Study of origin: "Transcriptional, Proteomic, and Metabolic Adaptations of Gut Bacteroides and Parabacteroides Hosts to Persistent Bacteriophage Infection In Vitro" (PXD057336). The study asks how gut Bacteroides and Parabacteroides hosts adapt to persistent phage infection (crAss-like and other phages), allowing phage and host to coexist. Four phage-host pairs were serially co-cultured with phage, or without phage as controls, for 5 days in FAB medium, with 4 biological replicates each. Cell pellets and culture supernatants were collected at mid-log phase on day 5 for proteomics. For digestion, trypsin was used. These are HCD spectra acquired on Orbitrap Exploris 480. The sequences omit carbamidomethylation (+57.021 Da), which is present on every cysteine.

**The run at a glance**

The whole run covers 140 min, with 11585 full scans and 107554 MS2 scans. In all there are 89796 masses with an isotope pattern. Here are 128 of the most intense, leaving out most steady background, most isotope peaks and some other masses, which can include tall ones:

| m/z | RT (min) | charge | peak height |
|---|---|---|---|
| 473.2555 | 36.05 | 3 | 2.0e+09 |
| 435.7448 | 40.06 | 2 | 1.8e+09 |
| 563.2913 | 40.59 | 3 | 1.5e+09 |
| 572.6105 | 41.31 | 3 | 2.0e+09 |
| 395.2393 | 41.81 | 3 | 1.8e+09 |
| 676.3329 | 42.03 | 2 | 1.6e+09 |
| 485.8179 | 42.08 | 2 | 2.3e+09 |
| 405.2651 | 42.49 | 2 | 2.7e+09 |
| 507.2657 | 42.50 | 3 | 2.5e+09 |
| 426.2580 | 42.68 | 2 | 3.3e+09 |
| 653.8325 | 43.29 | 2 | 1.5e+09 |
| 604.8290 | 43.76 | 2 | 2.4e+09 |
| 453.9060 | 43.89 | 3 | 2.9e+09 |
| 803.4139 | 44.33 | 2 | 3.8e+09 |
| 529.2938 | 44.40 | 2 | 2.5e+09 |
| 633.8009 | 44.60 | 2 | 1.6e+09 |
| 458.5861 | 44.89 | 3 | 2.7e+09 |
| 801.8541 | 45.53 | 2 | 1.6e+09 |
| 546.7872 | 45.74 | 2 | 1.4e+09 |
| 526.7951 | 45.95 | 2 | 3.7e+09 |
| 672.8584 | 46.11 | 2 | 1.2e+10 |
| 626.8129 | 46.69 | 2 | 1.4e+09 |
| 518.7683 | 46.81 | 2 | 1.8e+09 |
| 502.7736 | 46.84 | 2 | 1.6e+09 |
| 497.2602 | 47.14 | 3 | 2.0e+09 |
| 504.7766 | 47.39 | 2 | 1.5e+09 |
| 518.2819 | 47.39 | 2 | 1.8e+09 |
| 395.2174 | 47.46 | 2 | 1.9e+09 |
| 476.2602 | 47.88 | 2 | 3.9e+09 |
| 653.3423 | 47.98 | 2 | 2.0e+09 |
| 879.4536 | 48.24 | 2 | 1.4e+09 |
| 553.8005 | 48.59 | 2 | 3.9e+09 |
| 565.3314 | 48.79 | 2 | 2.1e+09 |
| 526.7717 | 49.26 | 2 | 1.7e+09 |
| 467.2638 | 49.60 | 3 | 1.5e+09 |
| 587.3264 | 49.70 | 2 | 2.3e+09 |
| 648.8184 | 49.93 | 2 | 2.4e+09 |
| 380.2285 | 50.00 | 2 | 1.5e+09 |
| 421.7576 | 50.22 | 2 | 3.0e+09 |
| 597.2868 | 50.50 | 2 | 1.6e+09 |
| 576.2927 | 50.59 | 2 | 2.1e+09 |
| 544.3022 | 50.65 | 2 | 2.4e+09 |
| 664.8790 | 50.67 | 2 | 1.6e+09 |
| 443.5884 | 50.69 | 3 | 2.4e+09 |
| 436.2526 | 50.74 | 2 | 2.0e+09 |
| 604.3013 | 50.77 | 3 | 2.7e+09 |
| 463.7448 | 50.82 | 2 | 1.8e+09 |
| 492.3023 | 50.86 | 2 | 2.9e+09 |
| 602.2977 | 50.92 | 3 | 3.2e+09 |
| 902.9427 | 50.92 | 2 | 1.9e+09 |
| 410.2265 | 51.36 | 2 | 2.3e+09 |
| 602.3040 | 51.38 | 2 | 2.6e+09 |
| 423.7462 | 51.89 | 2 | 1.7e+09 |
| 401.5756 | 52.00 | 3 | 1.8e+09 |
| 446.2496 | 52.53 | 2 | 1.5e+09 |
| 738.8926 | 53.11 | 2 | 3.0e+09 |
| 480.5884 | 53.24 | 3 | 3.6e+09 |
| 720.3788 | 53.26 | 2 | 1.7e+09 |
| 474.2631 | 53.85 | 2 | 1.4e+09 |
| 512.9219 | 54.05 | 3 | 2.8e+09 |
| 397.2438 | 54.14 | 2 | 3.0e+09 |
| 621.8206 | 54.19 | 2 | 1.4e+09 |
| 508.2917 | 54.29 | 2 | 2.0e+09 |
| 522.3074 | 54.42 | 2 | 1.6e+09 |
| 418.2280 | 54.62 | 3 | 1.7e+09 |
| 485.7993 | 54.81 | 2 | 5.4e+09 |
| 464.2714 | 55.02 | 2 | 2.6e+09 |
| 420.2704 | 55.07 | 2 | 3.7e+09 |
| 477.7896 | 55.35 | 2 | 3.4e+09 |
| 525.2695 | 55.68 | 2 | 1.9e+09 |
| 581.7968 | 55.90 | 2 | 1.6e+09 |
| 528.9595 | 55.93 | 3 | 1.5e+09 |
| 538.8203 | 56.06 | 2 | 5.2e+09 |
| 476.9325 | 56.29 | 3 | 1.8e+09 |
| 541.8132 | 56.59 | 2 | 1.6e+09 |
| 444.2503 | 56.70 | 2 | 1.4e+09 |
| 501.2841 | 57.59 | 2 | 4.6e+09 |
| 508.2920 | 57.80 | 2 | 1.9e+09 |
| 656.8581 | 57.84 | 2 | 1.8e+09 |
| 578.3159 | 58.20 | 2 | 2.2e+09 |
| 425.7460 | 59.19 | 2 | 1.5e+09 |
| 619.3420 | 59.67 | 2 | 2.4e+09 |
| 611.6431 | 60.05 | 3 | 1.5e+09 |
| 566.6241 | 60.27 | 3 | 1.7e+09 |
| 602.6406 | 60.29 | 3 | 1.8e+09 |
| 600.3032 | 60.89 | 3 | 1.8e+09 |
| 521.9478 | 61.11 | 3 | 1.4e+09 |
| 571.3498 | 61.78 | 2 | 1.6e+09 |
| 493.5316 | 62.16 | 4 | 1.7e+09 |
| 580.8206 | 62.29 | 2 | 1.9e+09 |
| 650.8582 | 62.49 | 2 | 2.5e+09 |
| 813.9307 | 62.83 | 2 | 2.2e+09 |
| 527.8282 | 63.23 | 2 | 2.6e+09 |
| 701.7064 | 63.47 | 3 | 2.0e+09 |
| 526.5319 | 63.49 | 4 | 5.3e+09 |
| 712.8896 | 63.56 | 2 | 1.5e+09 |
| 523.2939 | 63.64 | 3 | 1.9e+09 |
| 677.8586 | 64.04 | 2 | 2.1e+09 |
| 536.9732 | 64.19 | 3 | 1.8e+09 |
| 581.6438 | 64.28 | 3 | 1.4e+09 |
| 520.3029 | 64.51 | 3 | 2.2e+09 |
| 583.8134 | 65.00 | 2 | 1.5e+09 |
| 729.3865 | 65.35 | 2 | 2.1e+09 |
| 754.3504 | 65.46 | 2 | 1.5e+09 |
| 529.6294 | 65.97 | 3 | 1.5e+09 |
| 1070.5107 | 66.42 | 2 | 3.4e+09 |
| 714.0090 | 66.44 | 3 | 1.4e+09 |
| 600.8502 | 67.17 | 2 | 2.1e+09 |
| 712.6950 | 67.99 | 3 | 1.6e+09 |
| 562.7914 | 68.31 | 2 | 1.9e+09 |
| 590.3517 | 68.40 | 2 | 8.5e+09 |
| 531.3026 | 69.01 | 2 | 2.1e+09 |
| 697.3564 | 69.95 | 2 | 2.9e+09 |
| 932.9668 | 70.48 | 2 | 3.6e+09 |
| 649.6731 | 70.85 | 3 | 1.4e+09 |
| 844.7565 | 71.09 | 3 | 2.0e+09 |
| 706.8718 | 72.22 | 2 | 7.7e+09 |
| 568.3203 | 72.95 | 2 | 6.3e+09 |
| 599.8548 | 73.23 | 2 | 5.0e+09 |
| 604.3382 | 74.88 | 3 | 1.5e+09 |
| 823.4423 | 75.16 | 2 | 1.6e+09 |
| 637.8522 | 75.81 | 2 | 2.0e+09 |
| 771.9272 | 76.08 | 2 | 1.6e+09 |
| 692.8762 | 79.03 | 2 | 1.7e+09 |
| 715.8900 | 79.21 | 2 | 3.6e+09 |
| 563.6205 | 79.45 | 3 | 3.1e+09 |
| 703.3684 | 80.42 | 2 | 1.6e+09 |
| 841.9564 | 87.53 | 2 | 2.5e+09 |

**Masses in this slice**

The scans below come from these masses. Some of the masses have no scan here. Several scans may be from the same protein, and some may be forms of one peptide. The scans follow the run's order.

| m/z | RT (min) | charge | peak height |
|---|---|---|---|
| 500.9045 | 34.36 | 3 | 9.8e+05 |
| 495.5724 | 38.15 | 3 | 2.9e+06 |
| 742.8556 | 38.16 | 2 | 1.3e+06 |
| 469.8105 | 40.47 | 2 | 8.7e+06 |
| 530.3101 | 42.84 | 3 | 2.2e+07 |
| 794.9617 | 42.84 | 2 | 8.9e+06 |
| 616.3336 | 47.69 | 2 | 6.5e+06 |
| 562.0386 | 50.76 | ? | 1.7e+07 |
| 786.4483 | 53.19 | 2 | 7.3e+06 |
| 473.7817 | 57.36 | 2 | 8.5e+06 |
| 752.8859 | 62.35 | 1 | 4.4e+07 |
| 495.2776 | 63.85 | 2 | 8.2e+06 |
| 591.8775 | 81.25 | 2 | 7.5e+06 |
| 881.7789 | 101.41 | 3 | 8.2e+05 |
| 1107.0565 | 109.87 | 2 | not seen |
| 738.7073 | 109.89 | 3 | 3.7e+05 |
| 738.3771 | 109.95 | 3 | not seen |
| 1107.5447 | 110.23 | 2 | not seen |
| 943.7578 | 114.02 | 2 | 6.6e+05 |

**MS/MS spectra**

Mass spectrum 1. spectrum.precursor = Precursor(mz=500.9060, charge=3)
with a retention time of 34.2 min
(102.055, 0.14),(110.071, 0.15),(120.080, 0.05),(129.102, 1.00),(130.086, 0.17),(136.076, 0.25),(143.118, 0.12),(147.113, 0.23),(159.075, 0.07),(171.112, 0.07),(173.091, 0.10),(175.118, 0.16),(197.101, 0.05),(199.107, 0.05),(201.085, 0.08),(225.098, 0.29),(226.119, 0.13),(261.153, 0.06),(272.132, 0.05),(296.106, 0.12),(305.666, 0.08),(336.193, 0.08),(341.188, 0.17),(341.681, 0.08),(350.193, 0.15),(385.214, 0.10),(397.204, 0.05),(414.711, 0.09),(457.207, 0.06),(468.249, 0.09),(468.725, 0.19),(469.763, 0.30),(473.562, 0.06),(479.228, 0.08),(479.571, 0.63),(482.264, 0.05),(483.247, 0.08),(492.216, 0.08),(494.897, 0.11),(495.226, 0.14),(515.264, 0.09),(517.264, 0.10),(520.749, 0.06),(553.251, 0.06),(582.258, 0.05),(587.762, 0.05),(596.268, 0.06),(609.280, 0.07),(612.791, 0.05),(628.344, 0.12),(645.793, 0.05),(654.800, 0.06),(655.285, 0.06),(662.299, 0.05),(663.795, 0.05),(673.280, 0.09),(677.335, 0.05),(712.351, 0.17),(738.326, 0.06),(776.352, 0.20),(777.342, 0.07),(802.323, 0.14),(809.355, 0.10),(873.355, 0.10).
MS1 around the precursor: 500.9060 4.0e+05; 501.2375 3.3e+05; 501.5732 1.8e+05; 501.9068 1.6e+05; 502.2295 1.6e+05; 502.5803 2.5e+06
Candidate: RDLDKAEEM(+15.99)SYK
Confidence: 0.99
Ions assigned: 102.055 -> immonium E; 129.102 -> y1-H2O; 130.086 -> y1-NH3; 136.076 -> immonium Y; 147.113 -> y1; 199.107 -> y3(2+); 272.132 -> b2; 305.666 -> b5-H2O(2+); 341.188 -> b6-H2O(2+); 341.681 -> b6-NH3(2+); 350.193 -> b6(2+); 385.214 -> b3; 397.204 -> y3; 414.711 -> b7(2+); 479.228 -> b8(2+); 479.571 -> precursor-CH4SO(3+); 492.216 -> y8-H2O(2+); 494.897 -> precursor-H2O(3+); 495.226 -> precursor-NH3(3+); 587.762 -> b10-NH3(2+); 596.268 -> b10(2+); 609.280 -> y5-CH4SO; 628.344 -> b5; 655.285 -> y5-H2O; 663.795 -> y11-H2O(2+); 673.280 -> y5; 738.326 -> y6-CH4SO; 802.323 -> y6; 873.355 -> y7

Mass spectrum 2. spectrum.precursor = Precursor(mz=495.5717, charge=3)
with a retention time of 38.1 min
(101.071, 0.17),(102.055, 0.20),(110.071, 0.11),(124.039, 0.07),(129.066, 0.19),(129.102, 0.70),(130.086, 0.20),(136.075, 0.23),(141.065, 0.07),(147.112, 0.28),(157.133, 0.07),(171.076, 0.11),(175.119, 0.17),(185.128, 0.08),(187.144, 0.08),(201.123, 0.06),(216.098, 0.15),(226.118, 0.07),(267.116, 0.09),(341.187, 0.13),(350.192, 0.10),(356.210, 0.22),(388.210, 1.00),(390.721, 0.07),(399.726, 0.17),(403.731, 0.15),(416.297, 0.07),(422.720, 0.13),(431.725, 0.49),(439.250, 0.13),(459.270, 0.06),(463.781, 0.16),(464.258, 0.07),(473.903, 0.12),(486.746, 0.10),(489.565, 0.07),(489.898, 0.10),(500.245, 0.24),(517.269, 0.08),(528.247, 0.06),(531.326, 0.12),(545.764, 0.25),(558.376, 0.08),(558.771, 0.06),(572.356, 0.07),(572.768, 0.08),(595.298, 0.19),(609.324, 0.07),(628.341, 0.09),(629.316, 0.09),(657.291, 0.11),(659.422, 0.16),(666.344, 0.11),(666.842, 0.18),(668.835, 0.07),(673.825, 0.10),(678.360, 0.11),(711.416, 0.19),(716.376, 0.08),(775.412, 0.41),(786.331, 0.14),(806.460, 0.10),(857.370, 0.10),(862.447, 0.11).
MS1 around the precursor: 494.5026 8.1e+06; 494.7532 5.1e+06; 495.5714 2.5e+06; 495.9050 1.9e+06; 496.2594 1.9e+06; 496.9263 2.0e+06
Relative to scan 1, the neutral mass is about 16.00 Da lighter. Shared peaks include scan 1's b5, b6(2+) and y1. Shifted by that mass: that scan's y5 to 657.291, y6 to 786.331, y7 to 857.370.
Candidate: RDLDKAEEMSYK
Confidence: 0.99
Ions assigned: 102.055 -> immonium E; 129.102 -> y1-H2O; 130.086 -> y1-NH3; 136.075 -> immonium Y; 147.112 -> y1; 341.187 -> b6-H2O(2+); 350.192 -> b6(2+); 489.565 -> precursor-H2O(3+); 489.898 -> precursor-NH3(3+); 500.245 -> b4; 528.247 -> y4; 628.341 -> b5; 657.291 -> y5; 786.331 -> y6; 857.370 -> y7

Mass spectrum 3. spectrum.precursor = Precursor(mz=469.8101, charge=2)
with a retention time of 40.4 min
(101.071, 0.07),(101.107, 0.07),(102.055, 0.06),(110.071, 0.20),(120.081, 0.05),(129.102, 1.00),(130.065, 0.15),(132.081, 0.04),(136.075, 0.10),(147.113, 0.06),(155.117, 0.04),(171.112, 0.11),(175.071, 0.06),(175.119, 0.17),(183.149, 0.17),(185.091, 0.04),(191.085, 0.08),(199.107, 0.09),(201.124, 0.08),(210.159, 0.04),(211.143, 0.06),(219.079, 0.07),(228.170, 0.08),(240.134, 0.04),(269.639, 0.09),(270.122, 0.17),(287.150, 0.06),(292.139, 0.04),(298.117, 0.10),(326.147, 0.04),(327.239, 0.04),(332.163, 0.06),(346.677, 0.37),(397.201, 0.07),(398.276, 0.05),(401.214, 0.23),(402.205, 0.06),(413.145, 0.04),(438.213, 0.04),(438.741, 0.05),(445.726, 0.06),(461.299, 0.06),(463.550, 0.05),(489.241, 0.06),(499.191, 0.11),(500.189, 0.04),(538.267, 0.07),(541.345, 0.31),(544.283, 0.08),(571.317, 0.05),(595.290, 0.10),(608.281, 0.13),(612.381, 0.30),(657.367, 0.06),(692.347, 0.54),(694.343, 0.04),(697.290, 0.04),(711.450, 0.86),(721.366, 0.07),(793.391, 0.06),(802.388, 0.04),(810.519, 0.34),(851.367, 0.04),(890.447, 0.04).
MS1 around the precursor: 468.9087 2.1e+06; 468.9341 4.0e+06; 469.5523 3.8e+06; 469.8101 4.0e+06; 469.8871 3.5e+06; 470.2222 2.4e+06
Candidate: KVVAPVAVR
Confidence: 0.99
Ions assigned: 101.107 -> a1; 175.119 -> y1; 210.159 -> b2-H2O; 211.143 -> b2-NH3; 228.170 -> b2; 327.239 -> b3; 398.276 -> b4; 461.299 -> precursor-NH3(2+); 541.345 -> y5; 612.381 -> y6; 711.450 -> y7; 810.519 -> y8
Likely co-fragmented peptide: QWDSPTPGHPER (3+), giving 401.214 -> y3; 595.290 -> y5; 692.347 -> y6; 793.391 -> y7; 890.447 -> y8

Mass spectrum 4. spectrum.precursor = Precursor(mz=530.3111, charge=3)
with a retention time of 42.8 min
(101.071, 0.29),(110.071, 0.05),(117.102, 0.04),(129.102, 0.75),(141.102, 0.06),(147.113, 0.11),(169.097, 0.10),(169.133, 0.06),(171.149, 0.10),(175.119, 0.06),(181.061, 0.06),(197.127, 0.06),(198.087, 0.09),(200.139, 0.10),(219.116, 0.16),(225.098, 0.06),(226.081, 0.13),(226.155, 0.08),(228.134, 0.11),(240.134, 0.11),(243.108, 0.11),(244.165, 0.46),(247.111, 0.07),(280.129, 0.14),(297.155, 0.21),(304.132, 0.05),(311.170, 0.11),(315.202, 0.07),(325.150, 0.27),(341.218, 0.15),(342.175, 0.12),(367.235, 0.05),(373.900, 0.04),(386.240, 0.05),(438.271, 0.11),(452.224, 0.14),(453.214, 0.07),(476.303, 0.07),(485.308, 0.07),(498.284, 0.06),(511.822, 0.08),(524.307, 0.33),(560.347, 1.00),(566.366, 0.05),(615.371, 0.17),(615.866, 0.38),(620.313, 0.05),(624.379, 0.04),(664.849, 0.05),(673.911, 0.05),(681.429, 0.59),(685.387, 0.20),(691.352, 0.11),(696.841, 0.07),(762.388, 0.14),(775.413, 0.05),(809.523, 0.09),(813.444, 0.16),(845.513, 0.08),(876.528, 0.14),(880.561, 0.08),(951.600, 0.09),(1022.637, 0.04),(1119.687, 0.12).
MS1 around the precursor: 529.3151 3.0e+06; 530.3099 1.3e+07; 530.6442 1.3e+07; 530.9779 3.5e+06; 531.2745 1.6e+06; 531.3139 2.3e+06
Candidate: QNVQPAAAKPVVAAPK
Confidence: 0.99
Ions assigned: 101.071 -> a1; 129.102 -> y1-H2O; 141.102 -> PA-CO internal; 147.113 -> y1; 169.097 -> PA internal; 169.133 -> PV-CO internal; 197.127 -> PV internal; 200.139 -> AK internal; 225.098 -> b2-H2O; 226.081 -> b2-NH3; 226.155 -> y2-H2O; 228.134 -> VQ internal; 240.134 -> PAA internal; 243.108 -> b2; 244.165 -> y2; 297.155 -> QPA internal; 311.170 -> PAAA internal; 315.202 -> y3; 325.150 -> b3-NH3; 341.218 -> y7(2+); 342.175 -> b3; 367.235 -> PVVA internal; 386.240 -> y4; 438.271 -> PVVAA internal; 452.224 -> b4-H2O; 453.214 -> b4-NH3; 476.303 -> y10(2+); 485.308 -> y5; 511.822 -> y11(2+); 524.307 -> precursor-H2O(3+); 560.347 -> y12(2+); 615.866 -> y13-NH3(2+); 620.313 -> b6-H2O; 624.379 -> y13(2+); 673.911 -> y14(2+); 681.429 -> y7; 691.352 -> b7-H2O; 762.388 -> b8-H2O; 809.523 -> y8; 880.561 -> y9; 951.600 -> y10; 1022.637 -> y11; 1119.687 -> y12

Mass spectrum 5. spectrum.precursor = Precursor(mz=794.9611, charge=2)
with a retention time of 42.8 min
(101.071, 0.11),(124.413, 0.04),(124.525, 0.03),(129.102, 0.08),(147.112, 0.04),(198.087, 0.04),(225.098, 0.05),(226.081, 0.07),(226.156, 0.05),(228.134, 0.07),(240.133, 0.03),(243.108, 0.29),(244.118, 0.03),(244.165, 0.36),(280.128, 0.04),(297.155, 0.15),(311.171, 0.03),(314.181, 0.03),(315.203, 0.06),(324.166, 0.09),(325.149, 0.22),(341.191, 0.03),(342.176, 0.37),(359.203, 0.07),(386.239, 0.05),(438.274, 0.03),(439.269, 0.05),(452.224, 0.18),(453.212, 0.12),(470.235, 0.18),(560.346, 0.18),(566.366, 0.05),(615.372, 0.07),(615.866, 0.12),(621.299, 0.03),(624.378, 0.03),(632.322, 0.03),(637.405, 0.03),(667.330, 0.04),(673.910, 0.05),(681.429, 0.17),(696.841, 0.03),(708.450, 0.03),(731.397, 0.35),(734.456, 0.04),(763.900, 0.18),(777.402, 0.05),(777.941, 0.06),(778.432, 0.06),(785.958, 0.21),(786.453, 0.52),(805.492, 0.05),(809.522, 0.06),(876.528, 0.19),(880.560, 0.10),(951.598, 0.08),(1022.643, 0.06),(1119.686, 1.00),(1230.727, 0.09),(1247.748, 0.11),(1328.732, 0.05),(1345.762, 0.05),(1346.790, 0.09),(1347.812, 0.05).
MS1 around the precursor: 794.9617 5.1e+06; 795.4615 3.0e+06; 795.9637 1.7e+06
Same neutral mass as scan 4, in a different charge state and at about the same time. Shared peaks include that scan's y8, y9, y10, y11, y12, y12(2+), y13(2+) and y14(2+).
Candidate: QNVQPAAAKPVVAAPK
Confidence: 0.99
Ions assigned: 101.071 -> a1; 129.102 -> y1-H2O; 147.112 -> y1; 225.098 -> b2-H2O; 226.081 -> b2-NH3; 226.156 -> y2-H2O; 228.134 -> VQ internal; 240.133 -> PAA internal; 243.108 -> b2; 244.165 -> y2; 297.155 -> QPA internal; 311.171 -> PAAA internal; 314.181 -> a3; 315.203 -> y3; 324.166 -> b3-H2O; 325.149 -> b3-NH3; 342.176 -> b3; 386.239 -> y4; 452.224 -> b4-H2O; 453.212 -> b4-NH3; 470.235 -> b4; 560.346 -> y12(2+); 615.866 -> y13-NH3(2+); 621.299 -> b6-NH3; 624.378 -> y13(2+); 673.910 -> y14(2+); 681.429 -> y7; 785.958 -> precursor-H2O(2+); 786.453 -> precursor-NH3(2+); 809.522 -> y8; 880.560 -> y9; 951.598 -> y10; 1022.643 -> y11; 1119.686 -> y12; 1230.727 -> y13-NH3; 1247.748 -> y13; 1328.732 -> b14-NH3; 1345.762 -> b14

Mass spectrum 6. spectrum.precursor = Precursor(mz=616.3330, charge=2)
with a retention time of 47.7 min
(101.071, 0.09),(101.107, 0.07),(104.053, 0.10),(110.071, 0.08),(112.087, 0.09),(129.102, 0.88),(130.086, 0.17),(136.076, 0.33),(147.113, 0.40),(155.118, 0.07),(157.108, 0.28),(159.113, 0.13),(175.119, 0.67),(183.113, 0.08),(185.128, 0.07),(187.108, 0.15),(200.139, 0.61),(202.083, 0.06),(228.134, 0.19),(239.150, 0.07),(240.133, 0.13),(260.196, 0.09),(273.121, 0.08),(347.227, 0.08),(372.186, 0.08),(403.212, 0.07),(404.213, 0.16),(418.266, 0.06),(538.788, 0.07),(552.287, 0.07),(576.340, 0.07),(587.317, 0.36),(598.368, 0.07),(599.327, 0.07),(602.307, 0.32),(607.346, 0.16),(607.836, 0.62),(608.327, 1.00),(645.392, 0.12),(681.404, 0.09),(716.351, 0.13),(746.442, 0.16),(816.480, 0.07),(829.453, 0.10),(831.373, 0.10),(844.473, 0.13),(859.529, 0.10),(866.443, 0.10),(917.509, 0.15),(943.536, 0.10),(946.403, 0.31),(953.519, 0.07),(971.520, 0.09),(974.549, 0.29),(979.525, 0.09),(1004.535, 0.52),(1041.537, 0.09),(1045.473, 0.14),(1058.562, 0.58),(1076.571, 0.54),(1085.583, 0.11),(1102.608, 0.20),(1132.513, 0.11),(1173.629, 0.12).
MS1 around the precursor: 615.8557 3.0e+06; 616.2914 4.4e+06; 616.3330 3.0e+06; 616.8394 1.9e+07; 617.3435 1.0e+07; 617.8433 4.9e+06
Candidate: NISGNAVQSITK
Confidence: 0.98
Ions assigned: 101.071 -> immonium Q; 101.107 -> immonium K; 129.102 -> y1-H2O; 130.086 -> y1-NH3; 147.113 -> y1; 200.139 -> a2; 228.134 -> b2; 372.186 -> b4; 576.340 -> y5; 746.442 -> y7; 917.509 -> y9; 1004.535 -> y10
Likely co-fragmented peptide: KQDLTGAVASIK (2+), giving 260.196 -> y2; 347.227 -> y3; 418.266 -> y4; 645.392 -> y7; 859.529 -> y9; 971.520 -> b10; 974.549 -> y10; 1102.608 -> y11

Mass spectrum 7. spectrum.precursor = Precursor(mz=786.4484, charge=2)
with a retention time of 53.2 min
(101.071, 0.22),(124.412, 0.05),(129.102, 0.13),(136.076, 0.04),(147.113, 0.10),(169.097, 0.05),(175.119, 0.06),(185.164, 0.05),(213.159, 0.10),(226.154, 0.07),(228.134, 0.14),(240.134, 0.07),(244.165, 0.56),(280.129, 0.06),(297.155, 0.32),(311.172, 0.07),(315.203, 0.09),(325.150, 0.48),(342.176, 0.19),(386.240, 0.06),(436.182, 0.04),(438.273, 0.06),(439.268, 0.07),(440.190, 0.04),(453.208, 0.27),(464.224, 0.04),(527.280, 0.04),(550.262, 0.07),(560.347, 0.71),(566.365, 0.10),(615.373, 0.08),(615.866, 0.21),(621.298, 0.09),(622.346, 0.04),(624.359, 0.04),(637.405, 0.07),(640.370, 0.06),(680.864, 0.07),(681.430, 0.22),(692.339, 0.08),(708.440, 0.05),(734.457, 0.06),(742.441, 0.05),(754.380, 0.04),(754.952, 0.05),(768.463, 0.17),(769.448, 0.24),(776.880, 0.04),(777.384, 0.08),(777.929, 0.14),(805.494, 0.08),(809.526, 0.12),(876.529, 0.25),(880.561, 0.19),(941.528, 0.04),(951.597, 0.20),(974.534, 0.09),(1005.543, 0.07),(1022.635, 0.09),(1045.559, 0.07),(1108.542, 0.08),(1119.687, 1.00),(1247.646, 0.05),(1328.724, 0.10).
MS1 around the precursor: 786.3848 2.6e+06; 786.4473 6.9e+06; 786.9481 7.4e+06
Relative to scan 5, this peptide measures about 17.03 Da lighter. The peaks in common include that scan's y4, y7, y8, y9, y10, y11, y12 and y12(2+). Shifted by that mass: that scan's b3 to 325.150, b4 to 453.208, b14 to 1328.724.
Candidate: (-17.03)-QNVQPAAAKPVVAAPK
Confidence: 0.99
Ions assigned: 101.071 -> immonium Q; 129.102 -> y1-H2O; 147.113 -> y1; 169.097 -> PA internal; 226.154 -> y2-H2O; 228.134 -> VQ internal; 240.134 -> PAA internal; 244.165 -> y2; 297.155 -> a3; 311.172 -> PAAA internal; 315.203 -> y3; 325.150 -> b3; 342.176 -> NVQ internal; 386.240 -> y4; 436.182 -> b4-NH3; 438.273 -> PVVAA internal; 439.268 -> PAAAK internal; 453.208 -> b4; 550.262 -> b5; 560.347 -> y12(2+); 615.866 -> y13-NH3(2+); 621.298 -> b6; 681.430 -> y7; 692.339 -> b7; 777.929 -> precursor-NH3(2+); 809.526 -> y8; 880.561 -> y9; 951.597 -> y10; 1022.635 -> y11; 1119.687 -> y12; 1328.724 -> b14

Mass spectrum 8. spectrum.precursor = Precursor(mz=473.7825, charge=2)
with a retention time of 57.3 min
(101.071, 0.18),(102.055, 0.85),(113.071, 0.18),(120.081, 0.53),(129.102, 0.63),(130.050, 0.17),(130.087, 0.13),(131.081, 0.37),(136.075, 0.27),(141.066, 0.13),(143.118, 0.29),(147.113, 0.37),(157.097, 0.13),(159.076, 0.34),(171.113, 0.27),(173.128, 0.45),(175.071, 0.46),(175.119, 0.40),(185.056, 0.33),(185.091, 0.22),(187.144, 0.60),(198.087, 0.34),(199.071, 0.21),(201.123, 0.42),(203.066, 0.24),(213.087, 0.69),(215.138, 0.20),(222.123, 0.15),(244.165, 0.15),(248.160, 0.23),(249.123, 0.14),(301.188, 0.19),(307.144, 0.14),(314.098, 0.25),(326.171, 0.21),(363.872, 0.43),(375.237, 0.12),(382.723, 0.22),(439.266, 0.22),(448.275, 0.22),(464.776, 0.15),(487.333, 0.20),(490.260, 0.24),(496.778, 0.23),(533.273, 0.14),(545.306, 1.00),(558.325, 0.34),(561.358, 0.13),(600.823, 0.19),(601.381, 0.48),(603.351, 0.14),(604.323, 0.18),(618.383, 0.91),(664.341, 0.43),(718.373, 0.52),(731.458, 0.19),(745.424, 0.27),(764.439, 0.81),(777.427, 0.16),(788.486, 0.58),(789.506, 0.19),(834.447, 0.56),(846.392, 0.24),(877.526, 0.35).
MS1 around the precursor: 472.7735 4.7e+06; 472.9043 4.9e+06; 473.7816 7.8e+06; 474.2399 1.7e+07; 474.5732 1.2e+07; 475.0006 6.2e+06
Candidate: GTGIGLSLTK
Confidence: 0.75
Alternative assignments: GTGLGLSITK, probability 0.25
Mass alone cannot separate the I and L versions.
Ions assigned, assuming the first: 129.102 -> y1-H2O; 130.087 -> y1-NH3; 131.081 -> a2; 141.066 -> b2-H2O; 147.113 -> y1; 159.076 -> b2; 198.087 -> b3-H2O; 248.160 -> y2; 448.275 -> y4; 464.776 -> precursor-H2O(2+); 561.358 -> y5; 618.383 -> y6; 731.458 -> y7; 788.486 -> y8

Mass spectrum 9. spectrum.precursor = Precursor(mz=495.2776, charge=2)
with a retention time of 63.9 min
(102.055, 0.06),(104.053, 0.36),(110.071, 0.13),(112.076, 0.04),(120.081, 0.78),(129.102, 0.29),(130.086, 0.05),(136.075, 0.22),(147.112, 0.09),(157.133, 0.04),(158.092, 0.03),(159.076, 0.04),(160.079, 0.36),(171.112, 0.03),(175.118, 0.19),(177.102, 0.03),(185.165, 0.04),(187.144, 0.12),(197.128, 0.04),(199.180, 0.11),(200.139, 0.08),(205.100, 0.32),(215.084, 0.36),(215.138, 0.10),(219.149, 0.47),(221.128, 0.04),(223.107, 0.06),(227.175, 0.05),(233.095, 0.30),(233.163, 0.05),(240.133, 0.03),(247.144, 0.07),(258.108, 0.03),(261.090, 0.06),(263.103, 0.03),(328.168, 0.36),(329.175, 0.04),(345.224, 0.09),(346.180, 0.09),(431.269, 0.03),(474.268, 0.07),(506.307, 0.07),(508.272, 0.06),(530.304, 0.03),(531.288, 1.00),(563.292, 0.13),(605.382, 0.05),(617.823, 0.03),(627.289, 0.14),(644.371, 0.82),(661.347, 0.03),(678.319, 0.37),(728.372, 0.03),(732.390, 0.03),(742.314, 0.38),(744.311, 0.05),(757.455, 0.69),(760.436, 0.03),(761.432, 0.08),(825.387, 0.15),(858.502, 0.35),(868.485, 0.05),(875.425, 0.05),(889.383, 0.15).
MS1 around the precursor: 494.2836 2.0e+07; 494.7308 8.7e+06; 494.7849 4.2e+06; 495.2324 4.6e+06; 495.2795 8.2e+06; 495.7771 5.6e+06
Candidate: MTLLGEAVR
Confidence: 0.99
Ions assigned: 102.055 -> immonium E; 104.053 -> immonium M; 158.092 -> y1-NH3; 171.112 -> LG internal; 175.118 -> y1; 187.144 -> TL-CO internal; 197.128 -> TL-H2O internal; 199.180 -> LL-CO internal; 205.100 -> a2; 215.084 -> b2-H2O; 215.138 -> TL internal; 227.175 -> LL internal; 233.095 -> b2; 258.108 -> GEA internal; 328.168 -> b3-H2O; 345.224 -> y3; 346.180 -> b3; 474.268 -> y4; 531.288 -> y5; 644.371 -> y6; 757.455 -> y7; 858.502 -> y8

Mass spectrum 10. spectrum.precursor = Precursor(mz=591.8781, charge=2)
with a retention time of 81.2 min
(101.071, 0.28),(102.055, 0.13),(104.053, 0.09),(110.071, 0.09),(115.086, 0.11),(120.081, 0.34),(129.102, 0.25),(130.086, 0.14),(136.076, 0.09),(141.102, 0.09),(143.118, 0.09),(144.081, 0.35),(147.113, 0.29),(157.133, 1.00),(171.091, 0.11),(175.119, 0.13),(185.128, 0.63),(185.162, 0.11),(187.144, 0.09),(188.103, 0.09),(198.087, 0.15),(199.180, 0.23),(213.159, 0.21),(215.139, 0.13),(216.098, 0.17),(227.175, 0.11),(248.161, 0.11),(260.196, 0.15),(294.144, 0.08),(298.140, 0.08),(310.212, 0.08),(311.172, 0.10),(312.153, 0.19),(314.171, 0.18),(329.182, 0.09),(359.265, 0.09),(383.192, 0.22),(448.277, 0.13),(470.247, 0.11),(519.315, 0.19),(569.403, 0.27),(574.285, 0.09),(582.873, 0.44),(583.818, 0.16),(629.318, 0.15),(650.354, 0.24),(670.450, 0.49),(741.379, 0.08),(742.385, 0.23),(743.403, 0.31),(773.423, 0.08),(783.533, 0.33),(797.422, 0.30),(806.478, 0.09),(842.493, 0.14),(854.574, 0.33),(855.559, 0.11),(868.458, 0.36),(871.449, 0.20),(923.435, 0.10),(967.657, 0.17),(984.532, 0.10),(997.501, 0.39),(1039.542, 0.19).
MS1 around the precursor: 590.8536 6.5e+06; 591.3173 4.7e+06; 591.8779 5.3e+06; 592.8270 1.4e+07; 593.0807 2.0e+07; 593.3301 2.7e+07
Candidate: QSLAITPIVLK
Confidence: 0.99
Ions assigned: 101.071 -> a1; 129.102 -> y1-H2O; 130.086 -> y1-NH3; 147.113 -> y1; 188.103 -> a2; 198.087 -> b2-H2O; 216.098 -> b2; 260.196 -> y2; 310.212 -> PIV internal; 311.172 -> b3-H2O; 312.153 -> b3-NH3; 329.182 -> b3; 359.265 -> y3; 383.192 -> b4-NH3; 569.403 -> y5; 582.873 -> precursor-H2O(2+); 670.450 -> y6; 783.533 -> y7; 806.478 -> b8-H2O; 854.574 -> y8; 967.657 -> y9
Likely co-fragmented peptide: ALEAFMASITK (2+), giving 185.128 -> b2; 248.161 -> y2; 314.171 -> b3; 448.277 -> y4; 519.315 -> y5; 650.354 -> y6; 797.422 -> y7; 868.458 -> y8; 997.501 -> y9

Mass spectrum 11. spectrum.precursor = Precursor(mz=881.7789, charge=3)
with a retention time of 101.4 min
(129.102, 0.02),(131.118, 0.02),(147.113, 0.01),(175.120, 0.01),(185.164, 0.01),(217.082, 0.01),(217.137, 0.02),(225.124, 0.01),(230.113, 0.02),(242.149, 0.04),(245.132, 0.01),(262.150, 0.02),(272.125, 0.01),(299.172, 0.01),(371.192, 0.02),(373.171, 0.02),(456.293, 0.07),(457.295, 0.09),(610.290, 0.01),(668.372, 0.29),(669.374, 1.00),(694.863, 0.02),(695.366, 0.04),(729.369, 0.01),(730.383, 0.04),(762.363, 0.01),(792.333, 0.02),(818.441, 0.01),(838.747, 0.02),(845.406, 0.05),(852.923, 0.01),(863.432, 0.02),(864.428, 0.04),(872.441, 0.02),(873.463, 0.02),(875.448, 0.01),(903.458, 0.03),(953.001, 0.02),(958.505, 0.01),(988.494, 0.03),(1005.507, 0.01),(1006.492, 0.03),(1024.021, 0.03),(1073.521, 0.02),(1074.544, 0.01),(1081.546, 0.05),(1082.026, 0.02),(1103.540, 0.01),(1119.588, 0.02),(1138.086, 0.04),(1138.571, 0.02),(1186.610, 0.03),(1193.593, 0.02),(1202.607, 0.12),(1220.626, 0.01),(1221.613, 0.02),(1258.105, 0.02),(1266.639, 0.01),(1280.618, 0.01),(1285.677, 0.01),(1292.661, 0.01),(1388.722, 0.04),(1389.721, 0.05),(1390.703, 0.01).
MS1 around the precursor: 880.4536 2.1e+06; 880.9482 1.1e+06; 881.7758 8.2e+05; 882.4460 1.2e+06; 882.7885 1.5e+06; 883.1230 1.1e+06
Candidate: GMNKETMPVLEQVLDIDPTNTAAR
Confidence: 0.90
Ions assigned: 175.120 -> y1; 729.369 -> b13(2+); 730.383 -> y7; 792.333 -> b7; 845.406 -> y8; 958.505 -> y9; 1073.521 -> y10; 1186.610 -> y11; 1285.677 -> y12

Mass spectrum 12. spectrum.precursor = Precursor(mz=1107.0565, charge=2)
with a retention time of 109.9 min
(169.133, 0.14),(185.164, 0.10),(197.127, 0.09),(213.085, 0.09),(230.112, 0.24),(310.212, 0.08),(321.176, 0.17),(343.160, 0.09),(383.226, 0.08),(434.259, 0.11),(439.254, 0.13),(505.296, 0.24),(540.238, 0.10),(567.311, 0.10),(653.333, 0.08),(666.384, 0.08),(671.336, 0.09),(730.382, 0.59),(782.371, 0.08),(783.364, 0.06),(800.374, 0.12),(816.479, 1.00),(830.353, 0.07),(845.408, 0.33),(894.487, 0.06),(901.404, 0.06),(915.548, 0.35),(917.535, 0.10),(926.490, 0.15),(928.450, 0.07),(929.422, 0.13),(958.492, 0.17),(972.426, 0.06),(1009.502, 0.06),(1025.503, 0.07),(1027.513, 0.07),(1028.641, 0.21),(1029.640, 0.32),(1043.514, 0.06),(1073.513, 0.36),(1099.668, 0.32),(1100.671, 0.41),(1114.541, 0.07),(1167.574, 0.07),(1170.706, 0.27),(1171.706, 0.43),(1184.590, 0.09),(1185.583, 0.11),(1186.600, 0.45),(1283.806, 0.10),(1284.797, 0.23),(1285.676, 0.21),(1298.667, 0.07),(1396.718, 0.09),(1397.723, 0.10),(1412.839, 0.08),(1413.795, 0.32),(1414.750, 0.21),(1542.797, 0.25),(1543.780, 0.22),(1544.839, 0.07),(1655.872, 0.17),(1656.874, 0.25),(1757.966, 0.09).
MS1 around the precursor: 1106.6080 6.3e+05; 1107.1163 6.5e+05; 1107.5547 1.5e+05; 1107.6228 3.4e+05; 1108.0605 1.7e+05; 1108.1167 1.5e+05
Compared with scan 11, this peptide measures about 430.22 Da lighter. Shared peaks include scan 11's y7, y8, y9, y10, y11 and y12.
Candidate: ETMPVLEQVLDIDPTNTAAR
Confidence: 0.99
Ions assigned: 213.085 -> b2-H2O; 310.212 -> PVL internal; 439.254 -> PVLE internal; 540.238 -> b5-H2O; 567.311 -> PVLEQ internal; 653.333 -> b6-H2O; 666.384 -> PVLEQV internal; 671.336 -> b6; 730.382 -> y7; 782.371 -> b7-H2O; 800.374 -> b7; 845.408 -> y8; 926.490 -> y17(2+); 928.450 -> b8; 958.492 -> y9; 1009.502 -> b9-H2O; 1027.513 -> b9; 1073.513 -> y10; 1186.600 -> y11; 1285.676 -> y12; 1396.718 -> y13-NH3; 1397.723 -> y13-NH3 13C; 1542.797 -> y14; 1655.872 -> y15; 1656.874 -> y15 13C
Likely co-fragmented peptide: VIDGATNEELAALVPTIAISSK (2+), giving 321.176 -> y3; 434.259 -> y4; 505.296 -> y5; 816.479 -> y8; 915.548 -> y9; 929.422 -> b9; 1099.668 -> y11; 1170.706 -> y12; 1412.839 -> y14

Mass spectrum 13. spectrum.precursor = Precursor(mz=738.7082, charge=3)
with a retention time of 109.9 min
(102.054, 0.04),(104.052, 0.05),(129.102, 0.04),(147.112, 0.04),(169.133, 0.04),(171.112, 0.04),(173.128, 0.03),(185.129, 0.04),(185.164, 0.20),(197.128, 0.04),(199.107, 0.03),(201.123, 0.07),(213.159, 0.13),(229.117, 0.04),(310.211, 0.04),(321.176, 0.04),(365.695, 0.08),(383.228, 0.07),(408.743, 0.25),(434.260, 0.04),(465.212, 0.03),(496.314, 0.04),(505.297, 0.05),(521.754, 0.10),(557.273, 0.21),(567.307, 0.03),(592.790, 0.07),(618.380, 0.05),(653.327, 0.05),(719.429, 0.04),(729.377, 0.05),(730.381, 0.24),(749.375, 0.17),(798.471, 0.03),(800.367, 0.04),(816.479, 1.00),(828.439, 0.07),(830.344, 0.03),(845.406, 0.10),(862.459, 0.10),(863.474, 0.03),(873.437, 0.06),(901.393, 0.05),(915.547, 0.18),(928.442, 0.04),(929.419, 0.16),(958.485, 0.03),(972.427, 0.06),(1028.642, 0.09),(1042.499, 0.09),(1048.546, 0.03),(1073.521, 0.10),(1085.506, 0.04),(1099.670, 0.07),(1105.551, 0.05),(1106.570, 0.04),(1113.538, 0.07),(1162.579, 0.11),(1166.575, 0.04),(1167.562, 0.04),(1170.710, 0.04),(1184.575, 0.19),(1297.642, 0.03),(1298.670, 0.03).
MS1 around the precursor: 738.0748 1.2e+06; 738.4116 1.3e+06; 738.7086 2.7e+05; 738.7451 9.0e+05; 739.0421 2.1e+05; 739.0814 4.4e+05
Candidate: ETMPVLEQVLDIDPTNTAAR selected as M+1
Confidence: 0.85
Alternative assignments: something unlisted, probability 0.15
Ions assigned: 102.054 -> a1; 104.052 -> immonium M; 365.695 -> y7(2+); 653.327 -> b6-H2O; 730.381 -> y7; 828.439 -> y15(2+); 845.406 -> y8; 928.442 -> b8; 958.485 -> y9; 1073.521 -> y10

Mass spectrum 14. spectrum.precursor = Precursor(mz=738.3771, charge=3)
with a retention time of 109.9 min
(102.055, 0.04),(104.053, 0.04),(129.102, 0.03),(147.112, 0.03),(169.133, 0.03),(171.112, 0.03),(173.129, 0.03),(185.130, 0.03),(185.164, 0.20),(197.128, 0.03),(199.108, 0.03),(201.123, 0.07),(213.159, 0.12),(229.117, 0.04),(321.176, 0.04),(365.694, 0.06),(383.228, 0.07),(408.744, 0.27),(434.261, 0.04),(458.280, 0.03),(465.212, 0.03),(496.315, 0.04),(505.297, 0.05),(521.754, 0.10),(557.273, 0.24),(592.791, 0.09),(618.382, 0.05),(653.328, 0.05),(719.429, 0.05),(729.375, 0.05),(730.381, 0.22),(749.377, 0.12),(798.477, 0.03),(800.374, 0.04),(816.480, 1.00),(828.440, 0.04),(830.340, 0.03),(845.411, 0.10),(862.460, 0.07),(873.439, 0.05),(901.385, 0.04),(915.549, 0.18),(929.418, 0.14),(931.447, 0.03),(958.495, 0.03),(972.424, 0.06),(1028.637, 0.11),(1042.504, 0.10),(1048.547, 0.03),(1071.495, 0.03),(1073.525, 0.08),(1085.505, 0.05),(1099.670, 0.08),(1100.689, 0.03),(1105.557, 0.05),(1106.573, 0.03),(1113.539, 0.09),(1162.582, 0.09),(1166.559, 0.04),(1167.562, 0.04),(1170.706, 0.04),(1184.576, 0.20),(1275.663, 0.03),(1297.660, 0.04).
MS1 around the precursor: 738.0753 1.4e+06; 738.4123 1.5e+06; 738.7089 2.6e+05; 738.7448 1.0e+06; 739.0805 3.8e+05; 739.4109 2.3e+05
The same neutral mass as scan 12, in a different charge state and at about the same time. Shared peaks include scan 12's b7, y7, y8, y9 and y10.
Candidate: ETMPVLEQVLDIDPTNTAAR
Confidence: 0.90
Ions assigned: 102.055 -> a1; 104.053 -> immonium M; 365.694 -> y7(2+); 653.328 -> b6-H2O; 730.381 -> y7; 800.374 -> b7; 828.440 -> y15(2+); 845.411 -> y8; 958.495 -> y9; 1073.525 -> y10
Likely co-fragmented peptide: VIDGATNEELAALVPTIAISSK (3+), giving 147.112 -> y1; 213.159 -> b2; 321.176 -> y3; 434.261 -> y4; 505.297 -> y5; 618.382 -> y6; 719.429 -> y7; 816.480 -> y8; 915.549 -> y9; 929.418 -> b9; 1028.637 -> y10; 1042.504 -> b10; 1099.670 -> y11; 1113.539 -> b11; 1170.706 -> y12; 1184.576 -> b12; 1297.660 -> b13

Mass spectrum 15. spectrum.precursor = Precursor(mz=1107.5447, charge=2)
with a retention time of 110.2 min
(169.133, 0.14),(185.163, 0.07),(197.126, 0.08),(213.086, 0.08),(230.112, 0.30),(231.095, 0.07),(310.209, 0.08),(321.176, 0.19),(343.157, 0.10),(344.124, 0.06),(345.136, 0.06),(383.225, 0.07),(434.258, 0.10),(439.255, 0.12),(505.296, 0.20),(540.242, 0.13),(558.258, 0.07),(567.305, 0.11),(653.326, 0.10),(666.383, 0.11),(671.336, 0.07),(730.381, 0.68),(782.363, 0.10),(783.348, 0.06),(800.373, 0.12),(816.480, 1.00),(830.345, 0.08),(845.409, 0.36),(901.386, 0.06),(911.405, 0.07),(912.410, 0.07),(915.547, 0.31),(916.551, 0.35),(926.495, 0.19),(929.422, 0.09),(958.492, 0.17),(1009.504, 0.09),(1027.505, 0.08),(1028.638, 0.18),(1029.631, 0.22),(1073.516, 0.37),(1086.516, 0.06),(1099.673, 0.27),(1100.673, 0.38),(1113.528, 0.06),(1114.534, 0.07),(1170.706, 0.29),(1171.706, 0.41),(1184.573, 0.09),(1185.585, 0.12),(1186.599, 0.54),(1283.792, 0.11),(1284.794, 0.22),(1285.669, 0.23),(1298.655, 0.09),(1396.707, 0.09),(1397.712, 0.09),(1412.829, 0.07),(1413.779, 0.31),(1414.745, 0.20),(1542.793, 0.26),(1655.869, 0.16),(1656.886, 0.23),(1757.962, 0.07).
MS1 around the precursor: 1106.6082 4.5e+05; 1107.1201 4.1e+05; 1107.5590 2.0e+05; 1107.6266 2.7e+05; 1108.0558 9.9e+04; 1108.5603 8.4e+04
Candidate: ETMPVLEQVLDIDPTNTAAR selected as M+1
Confidence: 0.90
Ions assigned: 213.086 -> b2-H2O; 231.095 -> b2; 310.209 -> PVL internal; 344.124 -> b3-H2O; 439.255 -> PVLE internal; 540.242 -> b5-H2O; 558.258 -> b5; 653.326 -> b6-H2O; 666.383 -> PVLEQV internal; 671.336 -> b6; 730.381 -> y7; 782.363 -> b7-H2O; 800.373 -> b7; 845.409 -> y8; 911.405 -> b8-NH3; 912.410 -> b8-NH3 13C; 926.495 -> y17(2+); 958.492 -> y9; 1009.504 -> b9-H2O; 1027.505 -> b9; 1073.516 -> y10; 1186.599 -> y11; 1285.669 -> y12; 1396.707 -> y13-NH3; 1397.712 -> y13-NH3 13C; 1542.793 -> y14; 1655.869 -> y15; 1656.886 -> y15 13C

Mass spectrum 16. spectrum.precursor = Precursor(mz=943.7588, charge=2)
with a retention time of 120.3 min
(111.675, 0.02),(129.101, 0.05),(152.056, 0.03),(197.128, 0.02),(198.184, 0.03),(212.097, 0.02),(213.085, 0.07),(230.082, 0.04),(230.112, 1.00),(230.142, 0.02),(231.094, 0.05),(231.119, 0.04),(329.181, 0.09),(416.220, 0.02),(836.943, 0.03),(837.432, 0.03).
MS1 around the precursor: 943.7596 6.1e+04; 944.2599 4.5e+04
Candidate: no confident match

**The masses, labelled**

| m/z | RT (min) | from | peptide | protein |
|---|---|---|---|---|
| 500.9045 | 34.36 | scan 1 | RDLDKAEEM(+15.99)SYK | Uncharacterized protein (A0A4V1YVL1) |
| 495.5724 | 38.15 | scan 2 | RDLDKAEEMSYK | Uncharacterized protein (A0A4V1YVL1) |
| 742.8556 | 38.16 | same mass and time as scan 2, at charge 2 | RDLDKAEEMSYK | Uncharacterized protein (A0A4V1YVL1) |
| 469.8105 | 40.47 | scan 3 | KVVAPVAVR | SPOR domain-containing protein (A0AAQ0RTV2) |
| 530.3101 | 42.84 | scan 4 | QNVQPAAAKPVVAAPK | SPOR domain-containing protein (A0AAQ0RTV2) |
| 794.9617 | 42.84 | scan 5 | QNVQPAAAKPVVAAPK | SPOR domain-containing protein (A0AAQ0RTV2) |
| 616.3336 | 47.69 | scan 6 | NISGNAVQSITK | histidine kinase (A0AAQ0LMA6) |
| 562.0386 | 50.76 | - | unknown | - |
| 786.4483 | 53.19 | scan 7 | (-17.03)-QNVQPAAAKPVVAAPK | SPOR domain-containing protein (A0AAQ0RTV2) |
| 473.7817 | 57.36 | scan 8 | GTGIGLSLTK (I or L uncertain) | histidine kinase (A0AAQ0LMA6) |
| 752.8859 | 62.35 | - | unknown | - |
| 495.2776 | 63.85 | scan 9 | MTLLGEAVR | Uncharacterized protein (A0A4V1YVL1) |
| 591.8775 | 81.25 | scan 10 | QSLAITPIVLK | SPOR domain-containing protein (A0AAQ0RTV2) |
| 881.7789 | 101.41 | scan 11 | GMNKETMPVLEQVLDIDPTNTAAR | Uncharacterized protein (A0A4V1YVL1) |
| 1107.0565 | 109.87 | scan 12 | ETMPVLEQVLDIDPTNTAAR | Uncharacterized protein (A0A4V1YVL1) |
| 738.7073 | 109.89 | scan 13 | ETMPVLEQVLDIDPTNTAAR selected as M+1 | Uncharacterized protein (A0A4V1YVL1) |
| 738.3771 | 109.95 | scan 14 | ETMPVLEQVLDIDPTNTAAR | Uncharacterized protein (A0A4V1YVL1) |
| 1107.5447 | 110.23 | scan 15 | ETMPVLEQVLDIDPTNTAAR selected as M+1 | Uncharacterized protein (A0A4V1YVL1) |
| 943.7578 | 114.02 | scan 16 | unknown | - |

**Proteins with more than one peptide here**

- Scans 1, 2, 9, 11, 12, 13, 14 and 15: 4 peptides of Uncharacterized protein (EAJ06_08320, A0A4V1YVL1, Bacteroides intestinalis). These scans cover residues 340-372 and 483-494 of its 586 residues.
- Scans 3, 4, 5, 7 and 10: 3 peptides of SPOR domain-containing protein (DWX27_05085, A0AAQ0RTV2, Bacteroides intestinalis). These scans cover residues 220-230, 248-256 and 289-304 of its 378 residues.
- Scans 6 and 8: 2 peptides of histidine kinase (DWX27_13980, A0AAQ0LMA6, Bacteroides intestinalis). These scans cover residues 401-412 and 1024-1033 of its 1358 residues.